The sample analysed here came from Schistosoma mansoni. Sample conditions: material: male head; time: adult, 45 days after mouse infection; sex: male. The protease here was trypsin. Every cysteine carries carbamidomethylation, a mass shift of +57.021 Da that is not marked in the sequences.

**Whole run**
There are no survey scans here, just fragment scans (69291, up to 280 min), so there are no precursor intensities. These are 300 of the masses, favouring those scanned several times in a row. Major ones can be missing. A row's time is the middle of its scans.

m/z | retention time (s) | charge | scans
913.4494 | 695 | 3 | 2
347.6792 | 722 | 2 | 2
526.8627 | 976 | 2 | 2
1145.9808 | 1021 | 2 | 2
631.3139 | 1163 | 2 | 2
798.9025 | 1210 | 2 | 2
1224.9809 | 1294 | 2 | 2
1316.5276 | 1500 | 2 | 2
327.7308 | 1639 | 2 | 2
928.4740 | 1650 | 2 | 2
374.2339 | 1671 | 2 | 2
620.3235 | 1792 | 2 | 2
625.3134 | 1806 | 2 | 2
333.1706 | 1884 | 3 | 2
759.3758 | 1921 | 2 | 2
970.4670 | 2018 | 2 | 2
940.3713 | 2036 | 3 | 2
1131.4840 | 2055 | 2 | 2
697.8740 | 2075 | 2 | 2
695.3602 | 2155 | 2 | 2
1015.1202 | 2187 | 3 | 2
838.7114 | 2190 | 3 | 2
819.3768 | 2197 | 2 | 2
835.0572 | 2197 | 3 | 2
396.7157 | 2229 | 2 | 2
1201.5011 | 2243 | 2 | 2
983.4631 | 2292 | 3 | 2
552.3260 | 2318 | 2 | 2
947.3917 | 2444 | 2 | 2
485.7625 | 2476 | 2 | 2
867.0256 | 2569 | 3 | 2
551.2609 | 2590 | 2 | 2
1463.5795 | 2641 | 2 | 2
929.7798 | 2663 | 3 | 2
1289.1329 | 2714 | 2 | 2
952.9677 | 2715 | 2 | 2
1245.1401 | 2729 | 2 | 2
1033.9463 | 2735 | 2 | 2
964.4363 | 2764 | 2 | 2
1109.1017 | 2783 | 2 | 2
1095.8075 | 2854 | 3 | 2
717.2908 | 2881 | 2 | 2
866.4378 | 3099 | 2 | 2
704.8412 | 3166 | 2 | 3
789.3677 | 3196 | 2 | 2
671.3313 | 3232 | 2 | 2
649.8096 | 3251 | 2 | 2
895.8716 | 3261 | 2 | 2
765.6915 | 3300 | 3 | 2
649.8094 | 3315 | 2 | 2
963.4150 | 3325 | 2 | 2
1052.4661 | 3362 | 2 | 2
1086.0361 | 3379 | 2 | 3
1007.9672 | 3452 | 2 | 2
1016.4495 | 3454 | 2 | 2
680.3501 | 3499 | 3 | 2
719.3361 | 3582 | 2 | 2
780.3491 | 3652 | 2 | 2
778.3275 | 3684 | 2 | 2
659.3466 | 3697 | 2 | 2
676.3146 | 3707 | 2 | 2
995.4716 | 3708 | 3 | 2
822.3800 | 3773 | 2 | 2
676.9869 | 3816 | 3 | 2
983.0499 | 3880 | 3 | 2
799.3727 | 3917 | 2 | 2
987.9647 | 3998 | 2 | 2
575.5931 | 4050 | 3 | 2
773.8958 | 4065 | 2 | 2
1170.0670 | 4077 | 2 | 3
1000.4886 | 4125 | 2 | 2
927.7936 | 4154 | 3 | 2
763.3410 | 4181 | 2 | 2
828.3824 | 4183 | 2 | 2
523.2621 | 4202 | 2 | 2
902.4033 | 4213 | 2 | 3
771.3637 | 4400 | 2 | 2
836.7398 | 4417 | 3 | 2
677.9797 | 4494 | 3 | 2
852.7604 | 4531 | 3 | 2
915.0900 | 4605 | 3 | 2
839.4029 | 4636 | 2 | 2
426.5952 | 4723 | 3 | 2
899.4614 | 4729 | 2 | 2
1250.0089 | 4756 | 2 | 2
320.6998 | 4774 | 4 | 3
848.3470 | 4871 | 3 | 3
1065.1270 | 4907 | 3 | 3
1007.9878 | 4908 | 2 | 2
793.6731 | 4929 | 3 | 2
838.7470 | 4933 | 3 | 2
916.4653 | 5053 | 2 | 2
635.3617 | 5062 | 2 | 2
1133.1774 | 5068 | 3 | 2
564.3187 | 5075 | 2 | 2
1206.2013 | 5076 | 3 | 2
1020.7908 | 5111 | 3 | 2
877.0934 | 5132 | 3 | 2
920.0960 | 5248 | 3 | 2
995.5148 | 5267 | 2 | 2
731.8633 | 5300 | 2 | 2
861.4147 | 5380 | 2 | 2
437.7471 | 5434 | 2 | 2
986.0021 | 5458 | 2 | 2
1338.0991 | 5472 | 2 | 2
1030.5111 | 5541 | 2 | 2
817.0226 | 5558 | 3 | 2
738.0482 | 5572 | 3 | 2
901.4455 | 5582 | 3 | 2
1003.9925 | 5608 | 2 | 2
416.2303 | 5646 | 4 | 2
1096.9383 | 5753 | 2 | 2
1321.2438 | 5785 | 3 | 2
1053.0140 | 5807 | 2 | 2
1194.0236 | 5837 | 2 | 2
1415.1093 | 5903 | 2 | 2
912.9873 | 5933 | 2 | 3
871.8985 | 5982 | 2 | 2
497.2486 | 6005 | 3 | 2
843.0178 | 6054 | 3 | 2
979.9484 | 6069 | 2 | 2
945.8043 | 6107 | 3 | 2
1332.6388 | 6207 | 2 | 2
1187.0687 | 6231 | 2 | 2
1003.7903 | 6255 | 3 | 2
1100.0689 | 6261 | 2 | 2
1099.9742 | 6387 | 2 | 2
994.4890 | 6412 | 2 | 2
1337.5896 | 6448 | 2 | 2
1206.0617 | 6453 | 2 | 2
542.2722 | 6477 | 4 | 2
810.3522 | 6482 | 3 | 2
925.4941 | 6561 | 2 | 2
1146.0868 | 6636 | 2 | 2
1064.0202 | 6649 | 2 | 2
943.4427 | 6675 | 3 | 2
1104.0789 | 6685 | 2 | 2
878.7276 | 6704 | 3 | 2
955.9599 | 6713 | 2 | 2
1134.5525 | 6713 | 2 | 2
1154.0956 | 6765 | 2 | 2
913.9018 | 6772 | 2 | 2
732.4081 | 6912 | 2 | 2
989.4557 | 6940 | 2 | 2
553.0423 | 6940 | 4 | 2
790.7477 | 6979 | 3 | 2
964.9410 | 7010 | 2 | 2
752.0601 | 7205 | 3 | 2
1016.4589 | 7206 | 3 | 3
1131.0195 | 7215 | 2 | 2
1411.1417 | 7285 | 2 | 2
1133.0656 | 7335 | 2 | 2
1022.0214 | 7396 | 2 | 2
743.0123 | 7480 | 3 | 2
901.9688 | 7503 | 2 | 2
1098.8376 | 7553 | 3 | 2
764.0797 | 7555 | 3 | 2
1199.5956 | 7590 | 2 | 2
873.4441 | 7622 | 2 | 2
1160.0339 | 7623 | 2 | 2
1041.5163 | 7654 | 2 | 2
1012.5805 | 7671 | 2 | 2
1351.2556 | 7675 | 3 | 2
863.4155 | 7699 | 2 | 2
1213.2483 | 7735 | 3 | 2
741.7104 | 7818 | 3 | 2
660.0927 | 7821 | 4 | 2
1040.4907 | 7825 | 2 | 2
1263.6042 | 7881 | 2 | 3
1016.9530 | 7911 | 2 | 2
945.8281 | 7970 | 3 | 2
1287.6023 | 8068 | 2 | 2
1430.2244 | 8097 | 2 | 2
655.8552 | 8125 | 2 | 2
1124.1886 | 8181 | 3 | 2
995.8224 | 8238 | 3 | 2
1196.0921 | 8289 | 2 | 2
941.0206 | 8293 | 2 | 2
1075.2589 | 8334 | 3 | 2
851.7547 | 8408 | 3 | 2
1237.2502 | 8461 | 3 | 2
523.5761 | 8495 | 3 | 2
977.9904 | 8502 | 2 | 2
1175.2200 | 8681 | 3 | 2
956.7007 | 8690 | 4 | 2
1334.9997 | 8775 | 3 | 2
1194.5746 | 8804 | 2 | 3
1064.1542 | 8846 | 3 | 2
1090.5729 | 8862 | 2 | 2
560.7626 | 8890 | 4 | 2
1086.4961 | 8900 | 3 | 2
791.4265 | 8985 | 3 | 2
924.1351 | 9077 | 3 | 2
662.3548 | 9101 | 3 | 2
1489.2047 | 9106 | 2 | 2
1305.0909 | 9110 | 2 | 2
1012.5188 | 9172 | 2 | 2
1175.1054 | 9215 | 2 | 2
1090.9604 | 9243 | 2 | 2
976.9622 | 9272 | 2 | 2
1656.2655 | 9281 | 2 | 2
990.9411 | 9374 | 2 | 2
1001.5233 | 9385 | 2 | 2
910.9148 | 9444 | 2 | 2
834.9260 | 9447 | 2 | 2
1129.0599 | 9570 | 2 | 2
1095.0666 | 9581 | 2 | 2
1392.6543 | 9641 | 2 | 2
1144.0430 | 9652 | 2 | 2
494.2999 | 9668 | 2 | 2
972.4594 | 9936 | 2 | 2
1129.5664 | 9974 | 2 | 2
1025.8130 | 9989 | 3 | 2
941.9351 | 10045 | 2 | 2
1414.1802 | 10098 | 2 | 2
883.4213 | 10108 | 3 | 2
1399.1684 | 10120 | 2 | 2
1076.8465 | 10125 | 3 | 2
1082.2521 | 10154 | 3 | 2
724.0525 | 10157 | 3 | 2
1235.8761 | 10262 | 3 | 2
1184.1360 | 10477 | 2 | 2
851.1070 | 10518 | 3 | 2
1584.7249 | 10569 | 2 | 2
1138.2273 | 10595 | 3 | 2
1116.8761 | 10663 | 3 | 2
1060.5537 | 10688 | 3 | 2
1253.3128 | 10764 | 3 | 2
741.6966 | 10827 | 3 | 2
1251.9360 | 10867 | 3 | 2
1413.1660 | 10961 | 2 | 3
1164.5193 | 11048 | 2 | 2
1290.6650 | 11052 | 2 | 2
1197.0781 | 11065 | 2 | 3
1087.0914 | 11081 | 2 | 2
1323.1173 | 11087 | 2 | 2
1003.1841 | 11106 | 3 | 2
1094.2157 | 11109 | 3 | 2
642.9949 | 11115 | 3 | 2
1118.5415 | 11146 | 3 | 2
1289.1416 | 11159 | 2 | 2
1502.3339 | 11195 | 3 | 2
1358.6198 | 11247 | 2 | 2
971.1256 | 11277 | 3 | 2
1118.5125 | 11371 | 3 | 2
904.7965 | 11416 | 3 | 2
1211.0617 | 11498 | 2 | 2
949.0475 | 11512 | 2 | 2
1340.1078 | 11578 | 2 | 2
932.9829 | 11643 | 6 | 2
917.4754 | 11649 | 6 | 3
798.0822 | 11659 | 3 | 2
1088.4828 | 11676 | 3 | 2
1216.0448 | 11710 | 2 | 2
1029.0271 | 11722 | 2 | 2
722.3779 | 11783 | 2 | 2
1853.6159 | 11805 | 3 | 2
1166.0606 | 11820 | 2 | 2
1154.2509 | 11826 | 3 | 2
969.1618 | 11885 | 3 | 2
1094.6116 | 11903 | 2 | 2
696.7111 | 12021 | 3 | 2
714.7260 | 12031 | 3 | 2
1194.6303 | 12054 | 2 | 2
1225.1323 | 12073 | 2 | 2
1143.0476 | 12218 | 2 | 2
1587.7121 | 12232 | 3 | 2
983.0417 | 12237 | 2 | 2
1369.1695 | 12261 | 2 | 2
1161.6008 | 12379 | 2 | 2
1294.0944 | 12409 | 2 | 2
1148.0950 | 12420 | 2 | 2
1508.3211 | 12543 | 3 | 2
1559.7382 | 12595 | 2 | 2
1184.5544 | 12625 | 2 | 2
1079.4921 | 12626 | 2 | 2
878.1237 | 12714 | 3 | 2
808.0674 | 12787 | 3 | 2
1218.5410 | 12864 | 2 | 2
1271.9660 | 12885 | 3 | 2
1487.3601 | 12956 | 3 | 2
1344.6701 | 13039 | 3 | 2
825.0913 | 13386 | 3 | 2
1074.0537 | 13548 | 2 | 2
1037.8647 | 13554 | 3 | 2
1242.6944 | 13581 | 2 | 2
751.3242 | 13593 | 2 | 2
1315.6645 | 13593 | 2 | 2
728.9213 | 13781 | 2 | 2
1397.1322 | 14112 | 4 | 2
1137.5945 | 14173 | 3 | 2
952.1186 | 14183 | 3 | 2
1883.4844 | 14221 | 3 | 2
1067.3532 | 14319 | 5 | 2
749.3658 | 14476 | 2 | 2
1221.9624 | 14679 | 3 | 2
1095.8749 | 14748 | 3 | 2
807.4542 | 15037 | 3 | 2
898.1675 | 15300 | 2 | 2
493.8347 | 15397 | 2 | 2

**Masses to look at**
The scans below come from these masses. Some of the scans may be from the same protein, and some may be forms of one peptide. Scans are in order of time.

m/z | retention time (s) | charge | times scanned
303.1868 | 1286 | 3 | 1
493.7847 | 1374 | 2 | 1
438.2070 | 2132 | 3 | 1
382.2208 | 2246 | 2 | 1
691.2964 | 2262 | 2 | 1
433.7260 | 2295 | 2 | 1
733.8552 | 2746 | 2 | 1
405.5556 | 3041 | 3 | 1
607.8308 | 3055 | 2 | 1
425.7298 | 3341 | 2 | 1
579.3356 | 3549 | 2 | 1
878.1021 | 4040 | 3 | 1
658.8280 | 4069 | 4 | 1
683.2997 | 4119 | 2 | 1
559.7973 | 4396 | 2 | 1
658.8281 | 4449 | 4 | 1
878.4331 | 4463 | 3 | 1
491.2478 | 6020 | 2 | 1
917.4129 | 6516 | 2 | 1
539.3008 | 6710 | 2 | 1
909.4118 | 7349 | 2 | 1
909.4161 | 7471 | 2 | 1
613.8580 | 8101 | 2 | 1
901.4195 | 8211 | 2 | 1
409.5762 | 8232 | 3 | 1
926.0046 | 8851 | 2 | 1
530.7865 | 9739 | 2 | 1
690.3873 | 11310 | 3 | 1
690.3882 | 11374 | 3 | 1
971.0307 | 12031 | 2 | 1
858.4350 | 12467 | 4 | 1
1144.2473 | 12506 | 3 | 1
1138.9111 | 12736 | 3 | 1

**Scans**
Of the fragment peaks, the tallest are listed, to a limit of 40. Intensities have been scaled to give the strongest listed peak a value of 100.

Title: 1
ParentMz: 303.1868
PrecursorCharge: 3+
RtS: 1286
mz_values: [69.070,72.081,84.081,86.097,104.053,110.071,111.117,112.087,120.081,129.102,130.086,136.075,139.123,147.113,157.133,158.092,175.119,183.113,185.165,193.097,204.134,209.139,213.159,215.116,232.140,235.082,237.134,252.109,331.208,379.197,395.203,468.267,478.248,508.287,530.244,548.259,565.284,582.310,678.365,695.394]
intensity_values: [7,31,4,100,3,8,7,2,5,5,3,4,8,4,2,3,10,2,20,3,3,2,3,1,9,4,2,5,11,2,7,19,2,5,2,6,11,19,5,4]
What each peak is: 175.119 -> y1 +R; 232.140 -> y2 +G; 331.208 -> y3 +V; 468.267 -> y4 +H; 582.310 -> y5 +N; 695.394 -> y6 +I; 213.159 -> b2 +IV; 158.092 -> y1-NH3; 215.116 -> y2-NH3; 565.284 -> y5-NH3; 678.365 -> y6-NH3; 185.165 -> a2; 209.139 -> HV-CO internal; 237.134 -> HV internal; 252.109 -> NH internal; 72.081 -> immonium V; 86.097 -> immonium L/I; 110.071 -> immonium H; 112.087 -> immonium R-NH3
Call: IVINHVGR (prob. 99%)

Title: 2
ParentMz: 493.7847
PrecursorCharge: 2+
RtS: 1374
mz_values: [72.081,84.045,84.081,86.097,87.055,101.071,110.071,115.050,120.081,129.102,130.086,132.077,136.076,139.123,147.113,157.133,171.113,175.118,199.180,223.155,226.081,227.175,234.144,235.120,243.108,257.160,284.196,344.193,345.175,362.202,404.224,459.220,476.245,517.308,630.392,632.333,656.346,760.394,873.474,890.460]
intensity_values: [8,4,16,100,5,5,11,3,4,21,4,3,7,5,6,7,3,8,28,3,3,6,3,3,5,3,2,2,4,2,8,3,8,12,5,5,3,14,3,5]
What each peak is: 147.113 -> y1 +K; 234.144 -> y2 +S; 362.202 -> y3 +Q; 476.245 -> y4 +N; 632.333 -> y6 +GV; 760.394 -> y8 +GA; 873.474 -> y9 +L; 227.175 -> b2 +IL; 284.196 -> b3 +G; 129.102 -> y1-H2O; 130.086 -> y1-NH3; 344.193 -> y3-H2O; 345.175 -> y3-NH3; 459.220 -> y4-NH3; 199.180 -> a2; 171.113 -> LG internal; 243.108 -> NQ internal; 72.081 -> immonium V; 84.045 -> immonium Q-NH3; 84.081 -> immonium K-NH3; 86.097 -> immonium L/I; 87.055 -> immonium N; 101.071 -> immonium Q
Call: ILGAGVNQSK (prob. 99%)

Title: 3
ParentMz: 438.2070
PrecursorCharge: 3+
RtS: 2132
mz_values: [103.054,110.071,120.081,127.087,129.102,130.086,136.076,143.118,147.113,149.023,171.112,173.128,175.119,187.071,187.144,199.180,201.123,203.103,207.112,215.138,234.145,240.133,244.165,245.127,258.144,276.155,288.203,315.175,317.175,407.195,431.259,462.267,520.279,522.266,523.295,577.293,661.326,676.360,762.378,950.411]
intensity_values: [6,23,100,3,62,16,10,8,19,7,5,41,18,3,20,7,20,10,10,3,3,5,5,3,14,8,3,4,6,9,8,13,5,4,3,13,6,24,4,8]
What each peak is: 147.113 -> y1 +K; 276.155 -> y2 +E; 407.195 -> y3 +M; 520.279 -> y4 +L; 950.411 -> y8; 129.102 -> y1-H2O; 130.086 -> y1-NH3; 258.144 -> y2-H2O; 207.112 -> a2; 120.081 -> immonium F
Call: FSKGEEDLMEK (prob. 99%)

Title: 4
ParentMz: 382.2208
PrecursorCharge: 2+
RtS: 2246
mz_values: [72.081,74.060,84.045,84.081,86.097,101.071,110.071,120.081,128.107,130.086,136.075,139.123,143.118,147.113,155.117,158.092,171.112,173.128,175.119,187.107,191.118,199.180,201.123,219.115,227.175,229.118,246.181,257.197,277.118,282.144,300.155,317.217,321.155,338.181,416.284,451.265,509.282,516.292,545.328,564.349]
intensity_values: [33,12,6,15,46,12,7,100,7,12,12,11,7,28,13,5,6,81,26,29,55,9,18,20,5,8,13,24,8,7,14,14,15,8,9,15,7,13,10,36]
What each peak is: 147.113 -> y1 +K; 246.181 -> y2 +V; 317.217 -> y3 +A; 416.284 -> y4 +V; 545.328 -> y5 +E; 219.115 -> b2 +AF; 130.086 -> y1-NH3; 191.118 -> a2; 282.144 -> EVA-H2O internal; 300.155 -> EVA internal; 72.081 -> immonium V; 84.045 -> immonium E-H2O; 84.081 -> immonium K-NH3; 120.081 -> immonium F
Call: AFEVAVK (prob. 99%)

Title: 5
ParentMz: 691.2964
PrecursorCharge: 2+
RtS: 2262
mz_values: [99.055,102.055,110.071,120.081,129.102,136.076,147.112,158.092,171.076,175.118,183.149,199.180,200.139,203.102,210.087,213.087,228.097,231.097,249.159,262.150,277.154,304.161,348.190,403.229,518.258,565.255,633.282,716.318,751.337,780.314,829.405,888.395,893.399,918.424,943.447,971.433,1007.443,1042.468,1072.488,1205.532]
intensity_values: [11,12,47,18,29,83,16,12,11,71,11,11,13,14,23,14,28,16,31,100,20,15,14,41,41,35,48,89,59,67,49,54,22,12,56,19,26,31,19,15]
What each peak is: 175.118 -> y1 +R; 304.161 -> y2 +E; 403.229 -> y3 +V; 518.258 -> y4 +D; 633.282 -> y5 +D; 780.314 -> y6 +M[Oxidation]; 893.399 -> y7 +I; 1007.443 -> y8 +N; 158.092 -> y1-NH3; 716.318 -> y6-CH4SO; 829.405 -> y7-CH4SO; 943.447 -> y8-CH4SO; 1072.488 -> y9-CH4SO; 228.097 -> b3-H2O; 102.055 -> immonium E
Call: GSTENIM[Oxidation]DDVER (prob. 99%)
Probable second peptide in the scan: IYAM[Oxidation]HWSTDSR, 2+, precursor 691.81. Ions: 262.150 -> y2; 277.154 -> b2; 348.190 -> b3; 565.255 -> y5; 751.337 -> y6; 888.395 -> y7

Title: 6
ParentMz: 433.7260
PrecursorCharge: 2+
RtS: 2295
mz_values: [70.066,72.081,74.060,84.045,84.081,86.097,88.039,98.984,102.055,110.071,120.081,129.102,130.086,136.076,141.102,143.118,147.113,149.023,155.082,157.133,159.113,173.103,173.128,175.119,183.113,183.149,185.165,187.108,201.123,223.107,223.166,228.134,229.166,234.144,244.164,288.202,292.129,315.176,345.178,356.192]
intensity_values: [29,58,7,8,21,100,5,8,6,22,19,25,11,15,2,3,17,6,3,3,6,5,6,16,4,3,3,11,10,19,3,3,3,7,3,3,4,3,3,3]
What each peak is: 147.113 -> y1 +K; 228.134 -> b2 +LN; 129.102 -> y1-H2O; 130.086 -> y1-NH3; 72.081 -> immonium V; 84.081 -> immonium K-NH3; 86.097 -> immonium L/I
Call: LNM[Oxidation]M[Oxidation]VVK (prob. 90%)

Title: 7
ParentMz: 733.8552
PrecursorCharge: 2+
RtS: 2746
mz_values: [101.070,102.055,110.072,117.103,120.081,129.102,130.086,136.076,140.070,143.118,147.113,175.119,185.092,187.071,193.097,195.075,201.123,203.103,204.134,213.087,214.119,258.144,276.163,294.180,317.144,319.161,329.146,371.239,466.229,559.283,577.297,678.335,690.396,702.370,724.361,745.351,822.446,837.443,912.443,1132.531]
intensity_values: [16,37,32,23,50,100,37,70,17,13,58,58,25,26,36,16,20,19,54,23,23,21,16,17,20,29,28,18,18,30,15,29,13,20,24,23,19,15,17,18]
What each peak is: 147.113 -> y1 +K; 204.134 -> y2 +G; 319.161 -> y3 +N[Deamidated]; 466.229 -> y4 +F; 129.102 -> y1-H2O; 130.086 -> y1-NH3; 213.087 -> b2-H2O; 102.055 -> a1; 203.103 -> a2; 120.081 -> immonium F
Call: ETEGEVKEVFN[Deamidated]GK (prob. 85%)

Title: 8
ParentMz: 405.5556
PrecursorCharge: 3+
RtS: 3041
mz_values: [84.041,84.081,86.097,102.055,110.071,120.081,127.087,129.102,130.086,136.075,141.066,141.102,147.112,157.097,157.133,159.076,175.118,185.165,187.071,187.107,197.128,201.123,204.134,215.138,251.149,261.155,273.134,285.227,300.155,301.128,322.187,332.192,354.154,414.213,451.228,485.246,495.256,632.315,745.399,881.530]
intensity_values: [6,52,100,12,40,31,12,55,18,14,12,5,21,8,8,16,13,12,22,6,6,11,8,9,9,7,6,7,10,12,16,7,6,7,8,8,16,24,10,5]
What each peak is: 147.112 -> y1 +K; 261.155 -> y2 +N; 332.192 -> y3 +A; 495.256 -> y4 +Y; 632.315 -> y5 +H; 745.399 -> y6 +L; 157.097 -> b2 +VG; 130.086 -> y1-NH3; 129.102 -> a2; 159.076 -> GE-CO internal; 187.071 -> GE internal; 251.149 -> LH internal; 273.134 -> HY-CO internal; 300.155 -> GEL internal; 301.128 -> HY internal; 322.187 -> ALH internal; 414.213 -> LHY internal; 485.246 -> ALHY internal; 84.081 -> immonium K-NH3; 86.097 -> immonium L/I; 102.055 -> immonium E; 110.071 -> immonium H; 136.075 -> immonium Y
Call: VGELALHYANK (prob. 99%)

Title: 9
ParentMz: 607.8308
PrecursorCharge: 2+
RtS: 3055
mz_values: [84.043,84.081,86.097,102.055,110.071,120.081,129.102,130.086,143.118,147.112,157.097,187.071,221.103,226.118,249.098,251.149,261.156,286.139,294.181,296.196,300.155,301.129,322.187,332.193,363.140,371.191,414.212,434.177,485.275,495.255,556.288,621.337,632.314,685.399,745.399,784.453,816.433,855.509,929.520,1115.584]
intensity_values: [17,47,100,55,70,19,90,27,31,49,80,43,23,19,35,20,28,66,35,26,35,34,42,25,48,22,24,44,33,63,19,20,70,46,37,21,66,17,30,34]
Same neutral mass as scan 8, at another charge and at about the same time. Shared peaks include that scan's b2, y1, y2, y3, y4, y5 and y6.
What each peak is: 147.112 -> y1 +K; 261.156 -> y2 +N; 332.193 -> y3 +A; 495.255 -> y4 +Y; 632.314 -> y5 +H; 745.399 -> y6 +L; 816.433 -> y7 +A; 929.520 -> y8 +L; 1115.584 -> y10 +GE; 157.097 -> b2 +VG; 286.139 -> b3 +E; 130.086 -> y1-NH3; 129.102 -> a2; 187.071 -> GE internal; 251.149 -> LH internal; 300.155 -> GEL internal; 301.129 -> HY internal; 322.187 -> ALH internal; 371.191 -> GELA internal; 414.212 -> LHY internal; 84.043 -> immonium E-H2O; 84.081 -> immonium K-NH3; 86.097 -> immonium L/I; 102.055 -> immonium E; 110.071 -> immonium H
Call: VGELALHYANK (prob. 99%)

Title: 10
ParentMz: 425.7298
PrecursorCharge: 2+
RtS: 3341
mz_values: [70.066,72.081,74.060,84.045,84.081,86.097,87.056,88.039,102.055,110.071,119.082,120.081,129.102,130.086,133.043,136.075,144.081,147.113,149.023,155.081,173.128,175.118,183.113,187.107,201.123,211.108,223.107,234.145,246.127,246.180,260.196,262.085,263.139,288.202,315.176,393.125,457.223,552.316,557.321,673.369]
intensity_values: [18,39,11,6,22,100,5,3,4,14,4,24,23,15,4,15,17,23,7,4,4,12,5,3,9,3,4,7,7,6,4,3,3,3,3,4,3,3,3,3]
What each peak is: 147.113 -> y1 +K; 246.180 -> y2 +V; 129.102 -> y1-H2O; 130.086 -> y1-NH3; 673.369 -> y6-CH4SO; 211.108 -> b2-NH3; 262.085 -> NM[Oxidation] internal; 393.125 -> NM[Oxidation]M internal; 72.081 -> immonium V; 84.081 -> immonium K-NH3; 86.097 -> immonium L/I; 87.056 -> immonium N
Call: LNM[Oxidation]MVVK (prob. 55%); LNMM[Oxidation]VVK (prob. 35%)
The peaks do not settle the modification site.

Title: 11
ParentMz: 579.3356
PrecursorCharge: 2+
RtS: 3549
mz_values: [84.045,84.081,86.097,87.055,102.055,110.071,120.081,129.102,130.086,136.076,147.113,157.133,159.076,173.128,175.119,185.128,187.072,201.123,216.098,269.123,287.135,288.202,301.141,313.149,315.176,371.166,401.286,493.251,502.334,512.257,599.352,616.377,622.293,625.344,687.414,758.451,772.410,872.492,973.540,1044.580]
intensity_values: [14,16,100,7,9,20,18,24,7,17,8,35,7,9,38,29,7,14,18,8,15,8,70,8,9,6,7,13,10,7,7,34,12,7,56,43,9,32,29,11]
What each peak is: 175.119 -> y1 +R; 288.202 -> y2 +L; 401.286 -> y3 +I; 502.334 -> y4 +T; 616.377 -> y5 +N; 687.414 -> y6 +A; 758.451 -> y7 +A; 872.492 -> y8 +N; 973.540 -> y9 +T; 1044.580 -> y10 +A; 185.128 -> b2 +LA; 599.352 -> y5-NH3; 157.133 -> a2; 216.098 -> TN internal; 269.123 -> ATN-H2O internal; 287.135 -> ATN internal; 371.166 -> NAAN internal; 86.097 -> immonium L/I; 87.055 -> immonium N
Call: LATNAANTILR (prob. 99%)

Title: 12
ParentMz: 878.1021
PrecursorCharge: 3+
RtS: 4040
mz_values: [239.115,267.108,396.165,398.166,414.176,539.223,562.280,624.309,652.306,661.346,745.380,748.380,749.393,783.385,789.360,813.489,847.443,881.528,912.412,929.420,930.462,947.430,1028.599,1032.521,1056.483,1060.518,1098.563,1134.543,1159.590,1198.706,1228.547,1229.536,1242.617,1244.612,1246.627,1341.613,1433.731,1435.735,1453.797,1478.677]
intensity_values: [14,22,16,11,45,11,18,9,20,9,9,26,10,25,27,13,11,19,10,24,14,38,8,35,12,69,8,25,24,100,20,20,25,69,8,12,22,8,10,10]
What each peak is: 562.280 -> y5; 661.346 -> y6 +V; 748.380 -> y7 +S; 847.443 -> y8 +V; 1244.612 -> y12; 267.108 -> b2 +HE; 539.223 -> b5 +SGQ; 652.306 -> b6 +I; 789.360 -> b7 +H; 947.430 -> b9 +TG; 1060.518 -> b10 +L; 1159.590 -> b11 +V; 929.420 -> b9-H2O; 1242.617 -> b12-H2O; 239.115 -> a2; 624.309 -> a6; 1032.521 -> a10; 398.166 -> PNGE internal
Call: HESGQIHTGLVTQPNGEVSVNDSVK (prob. 99%)

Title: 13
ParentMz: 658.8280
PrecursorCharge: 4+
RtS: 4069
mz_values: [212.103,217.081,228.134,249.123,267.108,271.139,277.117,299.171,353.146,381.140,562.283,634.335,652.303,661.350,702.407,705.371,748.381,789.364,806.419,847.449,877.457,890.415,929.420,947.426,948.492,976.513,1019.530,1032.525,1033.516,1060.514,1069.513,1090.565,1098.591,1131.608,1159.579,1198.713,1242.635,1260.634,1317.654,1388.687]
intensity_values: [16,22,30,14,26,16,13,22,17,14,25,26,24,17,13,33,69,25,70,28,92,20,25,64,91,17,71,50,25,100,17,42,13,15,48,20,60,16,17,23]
The same neutral mass as scan 12, in a different charge state and at about the same time. Shared peaks include scan 12's b7, b9, b10, b11, y5, y6, y7 and y8.
What each peak is: 562.283 -> y5; 661.350 -> y6 +V; 748.381 -> y7 +S; 847.449 -> y8 +V; 1033.516 -> y10 +GE; 267.108 -> b2 +HE; 652.303 -> b6; 789.364 -> b7 +H; 890.415 -> b8 +T; 947.426 -> b9 +G; 1060.514 -> b10 +L; 1159.579 -> b11 +V; 1260.634 -> b12 +T; 1388.687 -> b13 +Q; 929.420 -> b9-H2O; 1032.525 -> a10; 212.103 -> PN internal; 217.081 -> ES internal
Call: HESGQIHTGLVTQPNGEVSVNDSVK (prob. 99%)
Probable second peptide in the scan: GAVAAAATATQMVR, 2+, precursor 659.35. Ions: 228.134 -> b3; 299.171 -> b4; 634.335 -> y5; 705.371 -> y6; 806.419 -> y7; 877.457 -> y8; 948.492 -> y9; 1019.530 -> y10; 1090.565 -> y11

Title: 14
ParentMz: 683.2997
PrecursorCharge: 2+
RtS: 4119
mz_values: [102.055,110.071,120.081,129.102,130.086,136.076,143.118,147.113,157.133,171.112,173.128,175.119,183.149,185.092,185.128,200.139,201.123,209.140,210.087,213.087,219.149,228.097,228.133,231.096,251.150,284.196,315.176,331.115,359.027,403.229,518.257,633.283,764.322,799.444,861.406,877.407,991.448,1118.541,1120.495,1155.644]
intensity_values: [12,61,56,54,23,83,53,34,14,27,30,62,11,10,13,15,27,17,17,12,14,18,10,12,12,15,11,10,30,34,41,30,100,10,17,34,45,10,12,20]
Against scan 5, the neutral mass is about 15.99 Da lighter. The peaks in common include scan 5's y1, y3, y4 and y5. Shifted by that mass: that scan's y6 to 764.322, y7 to 877.407, y8 to 991.448.
What each peak is: 175.119 -> y1 +R; 403.229 -> y3 +VE; 518.257 -> y4 +D; 633.283 -> y5 +D; 764.322 -> y6 +M; 877.407 -> y7 +I; 991.448 -> y8 +N; 1120.495 -> y9 +E; 228.097 -> b3-H2O; 102.055 -> immonium E
Call: GSTENIMDDVER (prob. 99%)

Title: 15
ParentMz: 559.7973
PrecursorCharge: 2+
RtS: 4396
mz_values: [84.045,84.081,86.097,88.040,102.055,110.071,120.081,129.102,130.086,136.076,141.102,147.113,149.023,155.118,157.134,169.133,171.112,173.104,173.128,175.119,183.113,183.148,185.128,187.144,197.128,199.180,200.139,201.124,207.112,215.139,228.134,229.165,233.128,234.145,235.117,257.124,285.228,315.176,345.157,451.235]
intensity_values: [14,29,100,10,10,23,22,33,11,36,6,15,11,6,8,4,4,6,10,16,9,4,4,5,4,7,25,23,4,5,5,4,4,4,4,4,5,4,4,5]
What each peak is: 147.113 -> y1 +K; 234.145 -> y2 +S; 228.134 -> b2 +NI; 129.102 -> y1-H2O; 130.086 -> y1-NH3; 200.139 -> a2; 345.157 -> ACL internal; 84.045 -> immonium E-H2O; 84.081 -> immonium K-NH3; 86.097 -> immonium L/I; 102.055 -> immonium E
Call: NIEACLALSK (prob. 90%)

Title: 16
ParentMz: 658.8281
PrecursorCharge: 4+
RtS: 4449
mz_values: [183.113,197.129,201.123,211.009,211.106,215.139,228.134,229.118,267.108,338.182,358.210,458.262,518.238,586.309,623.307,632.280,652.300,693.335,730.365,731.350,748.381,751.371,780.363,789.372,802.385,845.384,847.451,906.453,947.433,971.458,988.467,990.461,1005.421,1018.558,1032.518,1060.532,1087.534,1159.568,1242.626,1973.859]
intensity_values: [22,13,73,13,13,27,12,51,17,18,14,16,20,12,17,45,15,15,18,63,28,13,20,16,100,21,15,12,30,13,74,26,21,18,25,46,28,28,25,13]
Same precursor as scan 13, but 6 min later. Recurring here: scan 13's b2, b6, b7, b9, b10, b11, y7 and y8.
What each peak is: 748.381 -> y7; 847.451 -> y8 +V; 267.108 -> b2 +HE; 652.300 -> b6; 789.372 -> b7 +H; 947.433 -> b9 +TG; 1060.532 -> b10 +L; 1159.568 -> b11 +V; 730.365 -> y7-H2O; 731.350 -> y7-NH3; 1242.626 -> b12-H2O; 1032.518 -> a10
Call: HESGQIHTGLVTQPNGEVSVNDSVK (prob. 90%)

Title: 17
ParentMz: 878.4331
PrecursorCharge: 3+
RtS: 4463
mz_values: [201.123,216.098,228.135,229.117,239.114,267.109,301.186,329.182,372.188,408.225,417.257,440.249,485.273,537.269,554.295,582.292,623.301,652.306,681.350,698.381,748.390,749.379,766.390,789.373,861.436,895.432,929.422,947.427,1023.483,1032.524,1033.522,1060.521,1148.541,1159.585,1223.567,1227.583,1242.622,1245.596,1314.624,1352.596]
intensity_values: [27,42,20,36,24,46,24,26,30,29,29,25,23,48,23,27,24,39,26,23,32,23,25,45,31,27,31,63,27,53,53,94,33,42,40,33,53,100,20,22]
Compared with scan 12, the neutral mass is about 0.99 Da heavier. Shared peaks include scan 12's b2, b6, b7, b9, b10, b11 and y7. Shifted by that mass: that scan's y12 to 1245.596.
What each peak is: 748.390 -> y7; 1033.522 -> y10 +GEV; 1148.541 -> y11 +N[Deamidated]; 1245.596 -> y12 +P; 623.301 -> y12++; 267.109 -> b2 +HE; 652.306 -> b6; 789.373 -> b7 +H; 947.427 -> b9 +TG; 1060.521 -> b10 +L; 1159.585 -> b11 +V; 1227.583 -> y12-H2O; 929.422 -> b9-H2O; 1242.622 -> b12-H2O; 239.114 -> a2; 1032.524 -> a10; 201.123 -> VT internal; 229.117 -> EV internal; 329.182 -> VTQ internal
Call: HESGQIHTGLVTQPN[Deamidated]GEVSVNDSVK (prob. 90%)

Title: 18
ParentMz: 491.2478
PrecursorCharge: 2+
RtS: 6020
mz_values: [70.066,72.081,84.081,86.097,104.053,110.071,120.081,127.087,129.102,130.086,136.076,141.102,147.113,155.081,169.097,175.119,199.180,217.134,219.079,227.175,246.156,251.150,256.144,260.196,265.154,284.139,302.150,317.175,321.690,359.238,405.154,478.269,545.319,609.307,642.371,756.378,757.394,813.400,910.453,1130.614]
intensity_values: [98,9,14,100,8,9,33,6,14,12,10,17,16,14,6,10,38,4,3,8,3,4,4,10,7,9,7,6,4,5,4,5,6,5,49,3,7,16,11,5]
What each peak is: 147.113 -> y1 +K; 260.196 -> y2 +L; 478.269 -> y4 +SM; 609.307 -> y5 +M; 756.378 -> y6 +F; 813.400 -> y7 +G; 910.453 -> y8 +P; 169.097 -> b2 +AP; 129.102 -> y1-H2O; 130.086 -> y1-NH3; 141.102 -> a2; 127.087 -> PG-CO internal; 155.081 -> PG internal; 219.079 -> MS internal; 302.150 -> PGF internal; 70.066 -> immonium P; 84.081 -> immonium K-NH3; 86.097 -> immonium L/I; 104.053 -> immonium M; 120.081 -> immonium F
Call: APGFMSMLK (prob. 99%)

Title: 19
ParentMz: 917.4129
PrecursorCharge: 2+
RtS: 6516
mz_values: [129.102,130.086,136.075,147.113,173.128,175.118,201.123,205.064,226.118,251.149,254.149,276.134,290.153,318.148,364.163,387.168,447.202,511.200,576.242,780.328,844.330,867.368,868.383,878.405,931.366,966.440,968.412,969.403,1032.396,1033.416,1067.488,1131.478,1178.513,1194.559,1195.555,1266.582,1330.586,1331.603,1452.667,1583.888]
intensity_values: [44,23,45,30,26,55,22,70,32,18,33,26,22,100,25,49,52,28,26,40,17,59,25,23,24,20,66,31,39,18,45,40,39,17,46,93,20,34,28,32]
What each peak is: 147.113 -> y1 +K; 364.163 -> y3 +GC; 511.200 -> y4 +M[Oxidation]; 844.330 -> y7 +GFE; 931.366 -> y8 +S; 1131.478 -> y10 +VT; 1330.586 -> y12 +AQ; 205.064 -> b2 +M[Oxidation]G; 318.148 -> b3 +L; 129.102 -> y1-H2O; 130.086 -> y1-NH3; 447.202 -> y4-CH4SO; 576.242 -> y5-CH4SO; 780.328 -> y7-CH4SO; 867.368 -> y8-CH4SO; 968.412 -> y9-CH4SO; 1067.488 -> y10-CH4SO; 1266.582 -> y12-CH4SO; 1452.667 -> y14-CH4SO; 254.149 -> b3-CH4SO; 387.168 -> b4-H2O; 290.153 -> a3
Call: M[Oxidation]GLSVAQVTSGFEM[Oxidation]GCK (prob. 99%)

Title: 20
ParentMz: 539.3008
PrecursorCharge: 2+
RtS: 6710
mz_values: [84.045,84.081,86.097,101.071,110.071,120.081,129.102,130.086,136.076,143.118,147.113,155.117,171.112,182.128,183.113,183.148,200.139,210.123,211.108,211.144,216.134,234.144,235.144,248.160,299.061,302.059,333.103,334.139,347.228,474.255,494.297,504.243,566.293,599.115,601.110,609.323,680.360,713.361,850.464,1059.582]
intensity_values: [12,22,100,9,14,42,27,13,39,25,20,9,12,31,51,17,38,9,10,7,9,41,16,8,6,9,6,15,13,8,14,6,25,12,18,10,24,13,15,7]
What each peak is: 147.113 -> y1 +K; 234.144 -> y2 +S; 347.228 -> y3 +L; 494.297 -> y4 +F; 609.323 -> y5 +D; 680.360 -> y6 +A; 850.464 -> y8 +GL; 129.102 -> y1-H2O; 130.086 -> y1-NH3; 216.134 -> y2-H2O; 210.123 -> b2-H2O; 211.108 -> b2-NH3; 566.293 -> b6-H2O; 713.361 -> b7-H2O; 101.071 -> a1; 200.139 -> a2; 143.118 -> GL-CO internal; 171.112 -> GL internal; 334.139 -> ADF internal; 84.045 -> immonium Q-NH3; 84.081 -> immonium K-NH3; 86.097 -> immonium L/I; 120.081 -> immonium F
Call: QVGLADFLSK (prob. 99%)

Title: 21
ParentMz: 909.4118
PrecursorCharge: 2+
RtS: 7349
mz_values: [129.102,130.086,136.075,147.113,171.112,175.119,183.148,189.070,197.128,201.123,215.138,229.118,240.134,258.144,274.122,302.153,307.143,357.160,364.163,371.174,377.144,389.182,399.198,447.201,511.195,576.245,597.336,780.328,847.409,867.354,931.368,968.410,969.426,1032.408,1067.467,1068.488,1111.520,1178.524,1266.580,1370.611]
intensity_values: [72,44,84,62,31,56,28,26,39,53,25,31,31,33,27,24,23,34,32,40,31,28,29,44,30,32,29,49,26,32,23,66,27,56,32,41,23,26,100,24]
Against scan 19, this peptide measures about 16.00 Da lighter. Recurring here: scan 19's y1, y3, y4 and y8. Moved by the same mass: that scan's b3 to 302.153.
What each peak is: 147.113 -> y1 +K; 307.143 -> y2 +C; 364.163 -> y3 +G; 511.195 -> y4 +M[Oxidation]; 931.368 -> y8; 1032.408 -> y9 +T; 189.070 -> b2 +MG; 302.153 -> b3 +L; 389.182 -> b4 +S; 129.102 -> y1-H2O; 130.086 -> y1-NH3; 447.201 -> y4-CH4SO; 576.245 -> y5-CH4SO; 780.328 -> y7-CH4SO; 968.410 -> y9-CH4SO; 1266.580 -> y12-CH4SO; 371.174 -> b4-H2O; 240.134 -> GLS-H2O internal; 258.144 -> GLS internal
Call: MGLSVAQVTSGFEM[Oxidation]GCK (prob. 99%)

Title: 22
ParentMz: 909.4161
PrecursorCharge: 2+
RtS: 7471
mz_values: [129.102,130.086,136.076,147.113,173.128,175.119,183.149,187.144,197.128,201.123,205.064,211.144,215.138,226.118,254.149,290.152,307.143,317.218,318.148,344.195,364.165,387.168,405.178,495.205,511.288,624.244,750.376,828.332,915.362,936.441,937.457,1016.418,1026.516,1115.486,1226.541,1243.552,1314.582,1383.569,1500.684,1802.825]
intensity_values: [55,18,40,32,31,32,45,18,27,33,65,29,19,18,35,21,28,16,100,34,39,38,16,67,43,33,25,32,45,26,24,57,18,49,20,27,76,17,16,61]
Same precursor as scan 21, but 2 min later. A modification may sit on another residue here, which would move the fragments between the two sites. The peaks in common include that scan's y1, y2 and y3.
What each peak is: 147.113 -> y1 +K; 307.143 -> y2 +C; 364.165 -> y3 +G; 495.205 -> y4 +M; 624.244 -> y5 +E; 828.332 -> y7 +GF; 915.362 -> y8 +S; 1016.418 -> y9 +T; 1115.486 -> y10 +V; 1243.552 -> y11 +Q; 1314.582 -> y12 +A; 1500.684 -> y14 +SV; 205.064 -> b2 +M[Oxidation]G; 318.148 -> b3 +L; 405.178 -> b4 +S; 129.102 -> y1-H2O; 130.086 -> y1-NH3; 254.149 -> b3-CH4SO; 387.168 -> b4-H2O; 511.288 -> b6-CH4SO; 290.152 -> a3; 173.128 -> LS-CO internal; 201.123 -> LS internal
Call: M[Oxidation]GLSVAQVTSGFEMGCK (prob. 99%)

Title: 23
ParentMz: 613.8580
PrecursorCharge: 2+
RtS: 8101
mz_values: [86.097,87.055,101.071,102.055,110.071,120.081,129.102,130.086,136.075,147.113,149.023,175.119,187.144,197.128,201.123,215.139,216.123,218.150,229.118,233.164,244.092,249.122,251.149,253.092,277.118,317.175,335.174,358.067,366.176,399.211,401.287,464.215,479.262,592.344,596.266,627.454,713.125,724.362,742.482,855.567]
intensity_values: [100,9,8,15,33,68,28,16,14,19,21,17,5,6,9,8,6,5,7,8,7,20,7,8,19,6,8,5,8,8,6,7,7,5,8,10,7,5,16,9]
What each peak is: 175.119 -> y1 +R; 401.287 -> y3 +LI; 627.454 -> y5 +LI; 742.482 -> y6 +D; 855.567 -> y7 +L; 101.071 -> a2; 86.097 -> immonium L/I; 87.055 -> immonium N; 102.055 -> immonium E
Call: AGNELDLILIR (prob. 90%)

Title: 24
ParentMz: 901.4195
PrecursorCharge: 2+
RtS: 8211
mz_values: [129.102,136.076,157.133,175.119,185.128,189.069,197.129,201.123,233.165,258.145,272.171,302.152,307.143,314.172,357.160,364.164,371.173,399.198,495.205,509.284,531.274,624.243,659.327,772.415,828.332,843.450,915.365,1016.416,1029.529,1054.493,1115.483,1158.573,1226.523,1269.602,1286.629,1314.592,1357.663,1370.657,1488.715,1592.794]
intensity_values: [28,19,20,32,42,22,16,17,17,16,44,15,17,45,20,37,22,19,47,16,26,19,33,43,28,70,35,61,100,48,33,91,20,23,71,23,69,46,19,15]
Against scan 21, this peptide measures about 15.98 Da lighter. Shared peaks include that scan's b2, b3, y2 and y3. Moved by the same mass: that scan's y4 to 495.205, y8 to 915.365, y9 to 1016.416.
What each peak is: 307.143 -> y2 +CK; 364.164 -> y3 +G; 495.205 -> y4 +M; 624.243 -> y5 +E; 828.332 -> y7 +GF; 915.365 -> y8 +S; 1016.416 -> y9 +T; 1115.483 -> y10 +V; 1314.592 -> y12 +AQ; 189.069 -> b2 +MG; 302.152 -> b3 +L; 129.102 -> y1-H2O; 1226.523 -> y11-NH3; 371.173 -> b4-H2O; 258.145 -> GLS internal
Call: MGLSVAQVTSGFEMGCK (prob. 99%)
Probable second peptide in the scan: LAEMAQEWALQCVPR, 2+, precursor 901.44. Ions: 175.119 -> y1; 185.128 -> b2; 272.171 -> y2; 314.172 -> b3; 659.327 -> y5; 772.415 -> y6; 843.450 -> y7; 1029.529 -> y8; 1158.573 -> y9; 1286.629 -> y10; 1357.663 -> y11

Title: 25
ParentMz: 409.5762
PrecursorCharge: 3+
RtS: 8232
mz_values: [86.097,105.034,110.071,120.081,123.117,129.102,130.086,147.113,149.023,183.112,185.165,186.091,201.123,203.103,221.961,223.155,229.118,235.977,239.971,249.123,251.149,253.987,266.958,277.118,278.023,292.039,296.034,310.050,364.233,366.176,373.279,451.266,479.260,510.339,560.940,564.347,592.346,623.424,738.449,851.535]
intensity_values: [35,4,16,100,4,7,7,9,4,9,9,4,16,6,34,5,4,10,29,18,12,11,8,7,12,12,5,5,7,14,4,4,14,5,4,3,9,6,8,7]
What each peak is: 147.113 -> y1 +K; 373.279 -> y3 +LL; 510.339 -> y4 +H; 623.424 -> y5 +L; 738.449 -> y6 +D; 851.535 -> y7 +L; 277.118 -> b2 +FE; 129.102 -> y1-H2O; 130.086 -> y1-NH3; 249.123 -> a2; 201.123 -> EV-CO internal; 223.155 -> LH-CO internal; 229.118 -> EV internal; 251.149 -> LH internal; 364.233 -> LHL internal; 366.176 -> DLH internal; 479.260 -> LDLH internal; 86.097 -> immonium L/I; 110.071 -> immonium H; 120.081 -> immonium F
Call: FEVLDLHLLK (prob. 99%)

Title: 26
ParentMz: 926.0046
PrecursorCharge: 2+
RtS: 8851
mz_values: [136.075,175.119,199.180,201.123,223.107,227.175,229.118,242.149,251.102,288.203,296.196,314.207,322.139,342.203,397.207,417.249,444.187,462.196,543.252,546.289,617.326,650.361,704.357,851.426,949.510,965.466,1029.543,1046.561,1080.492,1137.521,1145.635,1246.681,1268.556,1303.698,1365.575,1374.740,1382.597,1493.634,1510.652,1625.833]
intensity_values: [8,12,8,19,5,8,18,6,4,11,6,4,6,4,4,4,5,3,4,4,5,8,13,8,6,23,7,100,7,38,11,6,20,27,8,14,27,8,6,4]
What each peak is: 175.119 -> y1 +R; 288.203 -> y2 +I; 650.361 -> y5 +QYA; 949.510 -> y8 +GLE; 1046.561 -> y9 +P; 1145.635 -> y10 +V; 1246.681 -> y11 +T; 1303.698 -> y12 +G; 1374.740 -> y13 +A; 227.175 -> b2 +LL; 314.207 -> b3 +S; 1029.543 -> y9-NH3; 296.196 -> b3-H2O; 199.180 -> a2; 201.123 -> LS internal; 223.107 -> SY-CO internal; 251.102 -> SY internal; 322.139 -> SYA internal; 397.207 -> PGLE internal; 136.075 -> immonium Y
Call: LLSYAGTVPGLEQYAIR (prob. 99%)
Probable second peptide in the scan: DLLQNMGDNFSAEEIR, 2+, precursor 926.43. Ions: 229.118 -> b2; 342.203 -> b3; 546.289 -> y4; 617.326 -> y5; 704.357 -> y6; 851.426 -> y7; 965.466 -> y8; 1080.492 -> y9; 1137.521 -> y10; 1268.556 -> y11; 1382.597 -> y12; 1510.652 -> y13

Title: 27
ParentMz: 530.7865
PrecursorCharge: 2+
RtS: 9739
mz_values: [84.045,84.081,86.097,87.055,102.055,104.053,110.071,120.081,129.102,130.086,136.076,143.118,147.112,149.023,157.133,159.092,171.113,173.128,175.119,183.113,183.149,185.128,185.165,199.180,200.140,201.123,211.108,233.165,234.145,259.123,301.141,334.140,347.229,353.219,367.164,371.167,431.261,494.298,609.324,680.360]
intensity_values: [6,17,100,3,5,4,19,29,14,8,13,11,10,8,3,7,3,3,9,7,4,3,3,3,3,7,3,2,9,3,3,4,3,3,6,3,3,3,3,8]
Compared with scan 20, this peptide measures about 17.03 Da lighter. The peaks in common include that scan's y1, y2, y3, y4, y5 and y6.
What each peak is: 147.112 -> y1 +K; 234.145 -> y2 +S; 347.229 -> y3 +L; 494.298 -> y4 +F; 609.324 -> y5 +D; 680.360 -> y6 +A; 211.108 -> b2 +[Gln->pyro-Glu]-QV; 129.102 -> y1-H2O; 130.086 -> y1-NH3; 84.045 -> a1; 183.113 -> a2; 143.118 -> GL-CO internal; 157.133 -> LA-CO internal; 171.113 -> GL internal; 173.128 -> LS-CO internal; 185.128 -> LA internal; 201.123 -> LS internal; 334.140 -> ADF internal; 84.081 -> immonium K-NH3; 86.097 -> immonium L/I; 120.081 -> immonium F
Call: [Gln->pyro-Glu]-QVGLADFLSK (prob. 99%)

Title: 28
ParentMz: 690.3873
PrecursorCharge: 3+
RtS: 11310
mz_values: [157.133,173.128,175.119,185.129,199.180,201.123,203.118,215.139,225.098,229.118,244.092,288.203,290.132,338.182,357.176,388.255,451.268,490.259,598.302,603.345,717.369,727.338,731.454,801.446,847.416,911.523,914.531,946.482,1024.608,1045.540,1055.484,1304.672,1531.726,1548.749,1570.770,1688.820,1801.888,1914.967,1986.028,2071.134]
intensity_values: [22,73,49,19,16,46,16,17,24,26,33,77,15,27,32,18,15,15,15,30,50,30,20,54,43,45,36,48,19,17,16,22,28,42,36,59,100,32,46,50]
What each peak is: 175.119 -> y1 +R; 288.203 -> y2 +I; 490.259 -> y4 +SD; 603.345 -> y5 +L; 847.416 -> y7 +ED; 946.482 -> y8 +V; 911.523 -> b8; 1024.608 -> b9 +L; 357.176 -> LNE internal
Call: KALEILNELVVEDLSDIR (prob. 90%)
Probable second peptide in the scan: SHLIM[Oxidation]EVDNVLGQLDGALK, 3+, precursor 690.03. Ions: 225.098 -> b2; 338.182 -> b3; 388.255 -> y4; 451.268 -> b4; 598.302 -> b5; 727.338 -> b6; 801.446 -> y8; 914.531 -> y9; 1055.484 -> b9

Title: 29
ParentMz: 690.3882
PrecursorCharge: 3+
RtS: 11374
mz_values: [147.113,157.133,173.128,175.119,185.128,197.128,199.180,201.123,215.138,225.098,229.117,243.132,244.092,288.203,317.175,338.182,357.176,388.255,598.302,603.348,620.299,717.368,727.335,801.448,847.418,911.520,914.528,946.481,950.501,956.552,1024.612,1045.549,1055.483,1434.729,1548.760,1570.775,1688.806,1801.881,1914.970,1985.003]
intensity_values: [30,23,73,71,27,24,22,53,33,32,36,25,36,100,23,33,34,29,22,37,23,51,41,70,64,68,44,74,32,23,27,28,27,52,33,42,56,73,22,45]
Same precursor as scan 28. Shared peaks include scan 28's b8, b9, y1, y2, y5, y7 and y8.
What each peak is: 175.119 -> y1 +R; 288.203 -> y2 +I; 603.348 -> y5 +LSD; 847.418 -> y7 +ED; 946.481 -> y8 +V; 1045.549 -> y9 +V; 911.520 -> b8; 1024.612 -> b9 +L; 357.176 -> LNE internal
Call: KALEILNELVVEDLSDIR (prob. 90%)
Probable second peptide in the scan: SHLIM[Oxidation]EVDNVLGQLDGALK, 3+, precursor 690.03. Ions: 147.113 -> y1; 225.098 -> b2; 338.182 -> b3; 388.255 -> y4; 598.302 -> b5; 801.448 -> y8; 914.528 -> y9; 1055.483 -> b9

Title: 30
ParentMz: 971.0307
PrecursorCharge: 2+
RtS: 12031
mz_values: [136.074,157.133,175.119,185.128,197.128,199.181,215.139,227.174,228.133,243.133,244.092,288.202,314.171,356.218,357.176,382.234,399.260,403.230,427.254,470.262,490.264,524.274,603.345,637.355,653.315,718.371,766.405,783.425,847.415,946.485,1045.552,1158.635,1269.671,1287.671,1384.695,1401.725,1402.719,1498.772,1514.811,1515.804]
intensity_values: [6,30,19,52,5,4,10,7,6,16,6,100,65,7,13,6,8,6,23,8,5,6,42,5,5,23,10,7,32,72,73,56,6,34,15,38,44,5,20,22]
Against scan 28, this peptide measures about 128.09 Da lighter. Recurring here: scan 28's y1, y2, y4, y5, y7 and y8. Shifted by that mass: scan 28's b8 to 783.425 (b7 here).
What each peak is: 175.119 -> y1 +R; 288.202 -> y2 +I; 403.230 -> y3 +D; 490.264 -> y4 +S; 603.345 -> y5 +L; 718.371 -> y6 +D; 847.415 -> y7 +E; 946.485 -> y8 +V; 1045.552 -> y9 +V; 1158.635 -> y10 +L; 1287.671 -> y11 +E; 1401.725 -> y12 +N; 1514.811 -> y13 +L; 185.128 -> b2 +AL; 314.171 -> b3 +E; 427.254 -> b4 +I; 783.425 -> b7 +LNE; 1269.671 -> y11-H2O; 1384.695 -> y12-NH3; 637.355 -> b6-NH3; 766.405 -> b7-NH3; 157.133 -> a2; 399.260 -> a4; 199.181 -> IL-CO internal; 215.139 -> LE-CO internal; 227.174 -> IL internal; 228.133 -> LN internal; 243.133 -> LE internal; 244.092 -> NE internal; 356.218 -> LEI internal; 357.176 -> LNE internal; 470.262 -> EILN internal; 1402.719 -> y12 iso1; 1515.804 -> y13 iso1
Call: ALEILNELVVEDLSDIR (prob. 99%)

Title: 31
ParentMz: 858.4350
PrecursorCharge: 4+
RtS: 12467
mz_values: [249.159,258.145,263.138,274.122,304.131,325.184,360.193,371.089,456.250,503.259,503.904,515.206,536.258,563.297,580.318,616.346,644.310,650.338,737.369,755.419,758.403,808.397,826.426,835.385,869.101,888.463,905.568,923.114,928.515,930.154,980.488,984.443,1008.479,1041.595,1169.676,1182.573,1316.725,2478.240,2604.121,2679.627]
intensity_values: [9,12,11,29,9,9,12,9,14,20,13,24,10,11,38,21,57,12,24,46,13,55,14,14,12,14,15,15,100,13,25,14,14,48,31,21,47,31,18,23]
What each peak is: 503.259 -> y4; 616.346 -> y5 +L; 928.515 -> y9; 1041.595 -> y10 +L; 1169.676 -> y11 +Q; 1316.725 -> y12 +F; 456.250 -> y9-NH3++; 360.193 -> LVM[Oxidation] internal; 515.206 -> QEQE internal
Call: ILVM[Oxidation]ASQQQEQEAGDGTNVVFQLAGALLEQAR (prob. 60%)

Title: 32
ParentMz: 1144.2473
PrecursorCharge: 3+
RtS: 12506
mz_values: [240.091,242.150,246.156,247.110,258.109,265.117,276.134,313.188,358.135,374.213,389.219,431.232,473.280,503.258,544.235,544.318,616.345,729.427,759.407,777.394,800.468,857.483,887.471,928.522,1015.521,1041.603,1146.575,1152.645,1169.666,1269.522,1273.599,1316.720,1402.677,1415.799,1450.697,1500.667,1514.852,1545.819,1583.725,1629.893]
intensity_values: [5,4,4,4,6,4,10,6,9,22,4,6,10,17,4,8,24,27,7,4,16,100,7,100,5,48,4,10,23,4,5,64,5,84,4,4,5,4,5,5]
What each peak is: 246.156 -> y2 +AR; 374.213 -> y3 +Q; 503.258 -> y4 +E; 616.345 -> y5 +L; 729.427 -> y6 +L; 800.468 -> y7 +A; 857.483 -> y8 +G; 928.522 -> y9 +A; 1041.603 -> y10 +L; 1169.666 -> y11 +Q; 1316.720 -> y12 +F; 1415.799 -> y13 +V; 1514.852 -> y14 +V; 473.280 -> b4; 544.318 -> b5 +A; 759.407 -> b7 +SQ; 887.471 -> b8 +Q; 1015.521 -> b9 +Q; 1152.645 -> y11-NH3; 242.150 -> QL internal; 247.110 -> VM[Oxidation] internal; 258.109 -> QE internal; 276.134 -> FQ internal; 313.188 -> NVV internal; 389.219 -> FQL internal; 431.232 -> LVM[Oxidation]A internal
Call: ILVM[Oxidation]ASQQQEQEAGDGTNVVFQLAGALLEQAR (prob. 99%)

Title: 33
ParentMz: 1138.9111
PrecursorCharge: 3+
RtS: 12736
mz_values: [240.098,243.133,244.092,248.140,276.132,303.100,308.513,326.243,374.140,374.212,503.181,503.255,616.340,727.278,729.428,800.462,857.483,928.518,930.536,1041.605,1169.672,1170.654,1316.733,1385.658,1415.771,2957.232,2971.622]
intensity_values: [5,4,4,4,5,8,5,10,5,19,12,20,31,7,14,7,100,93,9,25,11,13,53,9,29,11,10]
Compared with scan 32, the neutral mass is about 16.01 Da lighter. The peaks in common include scan 32's y5, y6, y7, y8, y9, y10, y11 and y12.
What each peak is: 374.212 -> y3 +QAR; 503.255 -> y4 +E; 616.340 -> y5 +L; 729.428 -> y6 +L; 800.462 -> y7 +A; 857.483 -> y8 +G; 928.518 -> y9 +A; 1041.605 -> y10 +L; 1169.672 -> y11 +Q; 1316.733 -> y12 +F; 326.243 -> b3 +ILV; 1385.658 -> b12; 243.133 -> LE internal; 244.092 -> AGD internal; 248.140 -> FQ-CO internal; 276.132 -> FQ internal
Call: ILVMASQQQEQEAGDGTNVVFQLAGALLEQAR (prob. 90%)

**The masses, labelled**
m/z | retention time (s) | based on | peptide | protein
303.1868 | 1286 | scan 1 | IVINHVGR | T-complex protein 1 subunit theta (G4VPS5)
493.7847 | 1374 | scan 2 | ILGAGVNQSK | T-complex protein 1 subunit theta (G4VPS5)
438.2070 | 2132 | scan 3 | FSKGEEDLMEK | T-complex protein 1 subunit theta (G4VPS5)
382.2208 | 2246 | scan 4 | AFEVAVK | T-complex protein 1 subunit theta (G4VPS5)
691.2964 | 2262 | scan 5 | GSTENIM[Oxidation]DDVER | T-complex protein 1 subunit theta (G4VPS5)
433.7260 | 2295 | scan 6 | LNM[Oxidation]M[Oxidation]VVK | T-complex protein 1 subunit theta (G4VPS5)
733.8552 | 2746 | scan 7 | ETEGEVKEVFN[Deamidated]GK | T-complex protein 1 subunit theta (G4VPS5)
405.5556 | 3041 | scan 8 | VGELALHYANK | T-complex protein 1 subunit theta (G4VPS5)
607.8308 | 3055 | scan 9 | VGELALHYANK | T-complex protein 1 subunit theta (G4VPS5)
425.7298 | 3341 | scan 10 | LNM[Oxidation]MVVK (site uncertain) | T-complex protein 1 subunit theta (G4VPS5)
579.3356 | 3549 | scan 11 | LATNAANTILR | T-complex protein 1 subunit theta (G4VPS5)
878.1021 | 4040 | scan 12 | HESGQIHTGLVTQPNGEVSVNDSVK | T-complex protein 1 subunit theta (G4VPS5)
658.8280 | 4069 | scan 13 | HESGQIHTGLVTQPNGEVSVNDSVK | T-complex protein 1 subunit theta (G4VPS5)
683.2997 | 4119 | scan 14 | GSTENIMDDVER | T-complex protein 1 subunit theta (G4VPS5)
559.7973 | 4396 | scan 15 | NIEACLALSK | T-complex protein 1 subunit theta (G4VPS5)
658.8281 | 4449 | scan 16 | HESGQIHTGLVTQPNGEVSVNDSVK | T-complex protein 1 subunit theta (G4VPS5)
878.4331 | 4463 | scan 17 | HESGQIHTGLVTQPN[Deamidated]GEVSVNDSVK | T-complex protein 1 subunit theta (G4VPS5)
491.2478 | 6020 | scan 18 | APGFMSMLK | T-complex protein 1 subunit theta (G4VPS5)
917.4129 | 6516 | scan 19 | M[Oxidation]GLSVAQVTSGFEM[Oxidation]GCK | T-complex protein 1 subunit theta (G4VPS5)
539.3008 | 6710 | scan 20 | QVGLADFLSK | T-complex protein 1 subunit theta (G4VPS5)
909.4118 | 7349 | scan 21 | MGLSVAQVTSGFEM[Oxidation]GCK | T-complex protein 1 subunit theta (G4VPS5)
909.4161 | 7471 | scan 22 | M[Oxidation]GLSVAQVTSGFEMGCK | T-complex protein 1 subunit theta (G4VPS5)
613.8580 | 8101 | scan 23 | AGNELDLILIR | -
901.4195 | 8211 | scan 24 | MGLSVAQVTSGFEMGCK | T-complex protein 1 subunit theta (G4VPS5)
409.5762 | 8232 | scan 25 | FEVLDLHLLK | T-complex protein 1 subunit theta (G4VPS5)
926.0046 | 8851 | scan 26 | LLSYAGTVPGLEQYAIR | T-complex protein 1 subunit theta (G4VPS5)
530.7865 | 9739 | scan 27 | [Gln->pyro-Glu]-QVGLADFLSK | T-complex protein 1 subunit theta (G4VPS5)
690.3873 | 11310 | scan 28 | KALEILNELVVEDLSDIR | T-complex protein 1 subunit theta (G4VPS5)
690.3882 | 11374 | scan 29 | KALEILNELVVEDLSDIR | T-complex protein 1 subunit theta (G4VPS5)
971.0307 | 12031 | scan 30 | ALEILNELVVEDLSDIR | T-complex protein 1 subunit theta (G4VPS5)
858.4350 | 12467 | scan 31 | ILVM[Oxidation]ASQQQEQEAGDGTNVVFQLAGALLEQAR (uncertain) | T-complex protein 1 subunit theta (G4VPS5), if the peptide is right
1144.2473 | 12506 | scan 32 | ILVM[Oxidation]ASQQQEQEAGDGTNVVFQLAGALLEQAR | T-complex protein 1 subunit theta (G4VPS5)
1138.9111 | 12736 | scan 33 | ILVMASQQQEQEAGDGTNVVFQLAGALLEQAR | T-complex protein 1 subunit theta (G4VPS5)

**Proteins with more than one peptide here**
- Scans 1, 2, 3, 4, 5, 6, 7, 8, 9, 10, 11, 12, 13, 14, 15, 16, 17, 18, 19, 20, 21, 22, 24, 25, 26, 27, 28, 29, 30, 32 and 33: 19 peptides of T-complex protein 1 subunit theta (G4VPS5). These scans cover residues 8-16, 32-41, 55-62, 85-116, 121-155, 172-181, 207-216, 226-238, 268-278, 297-314, 379-390, 423-439, 444-450, 471-505 and 511-521 of its 545 residues. Scan 31 may belong here too.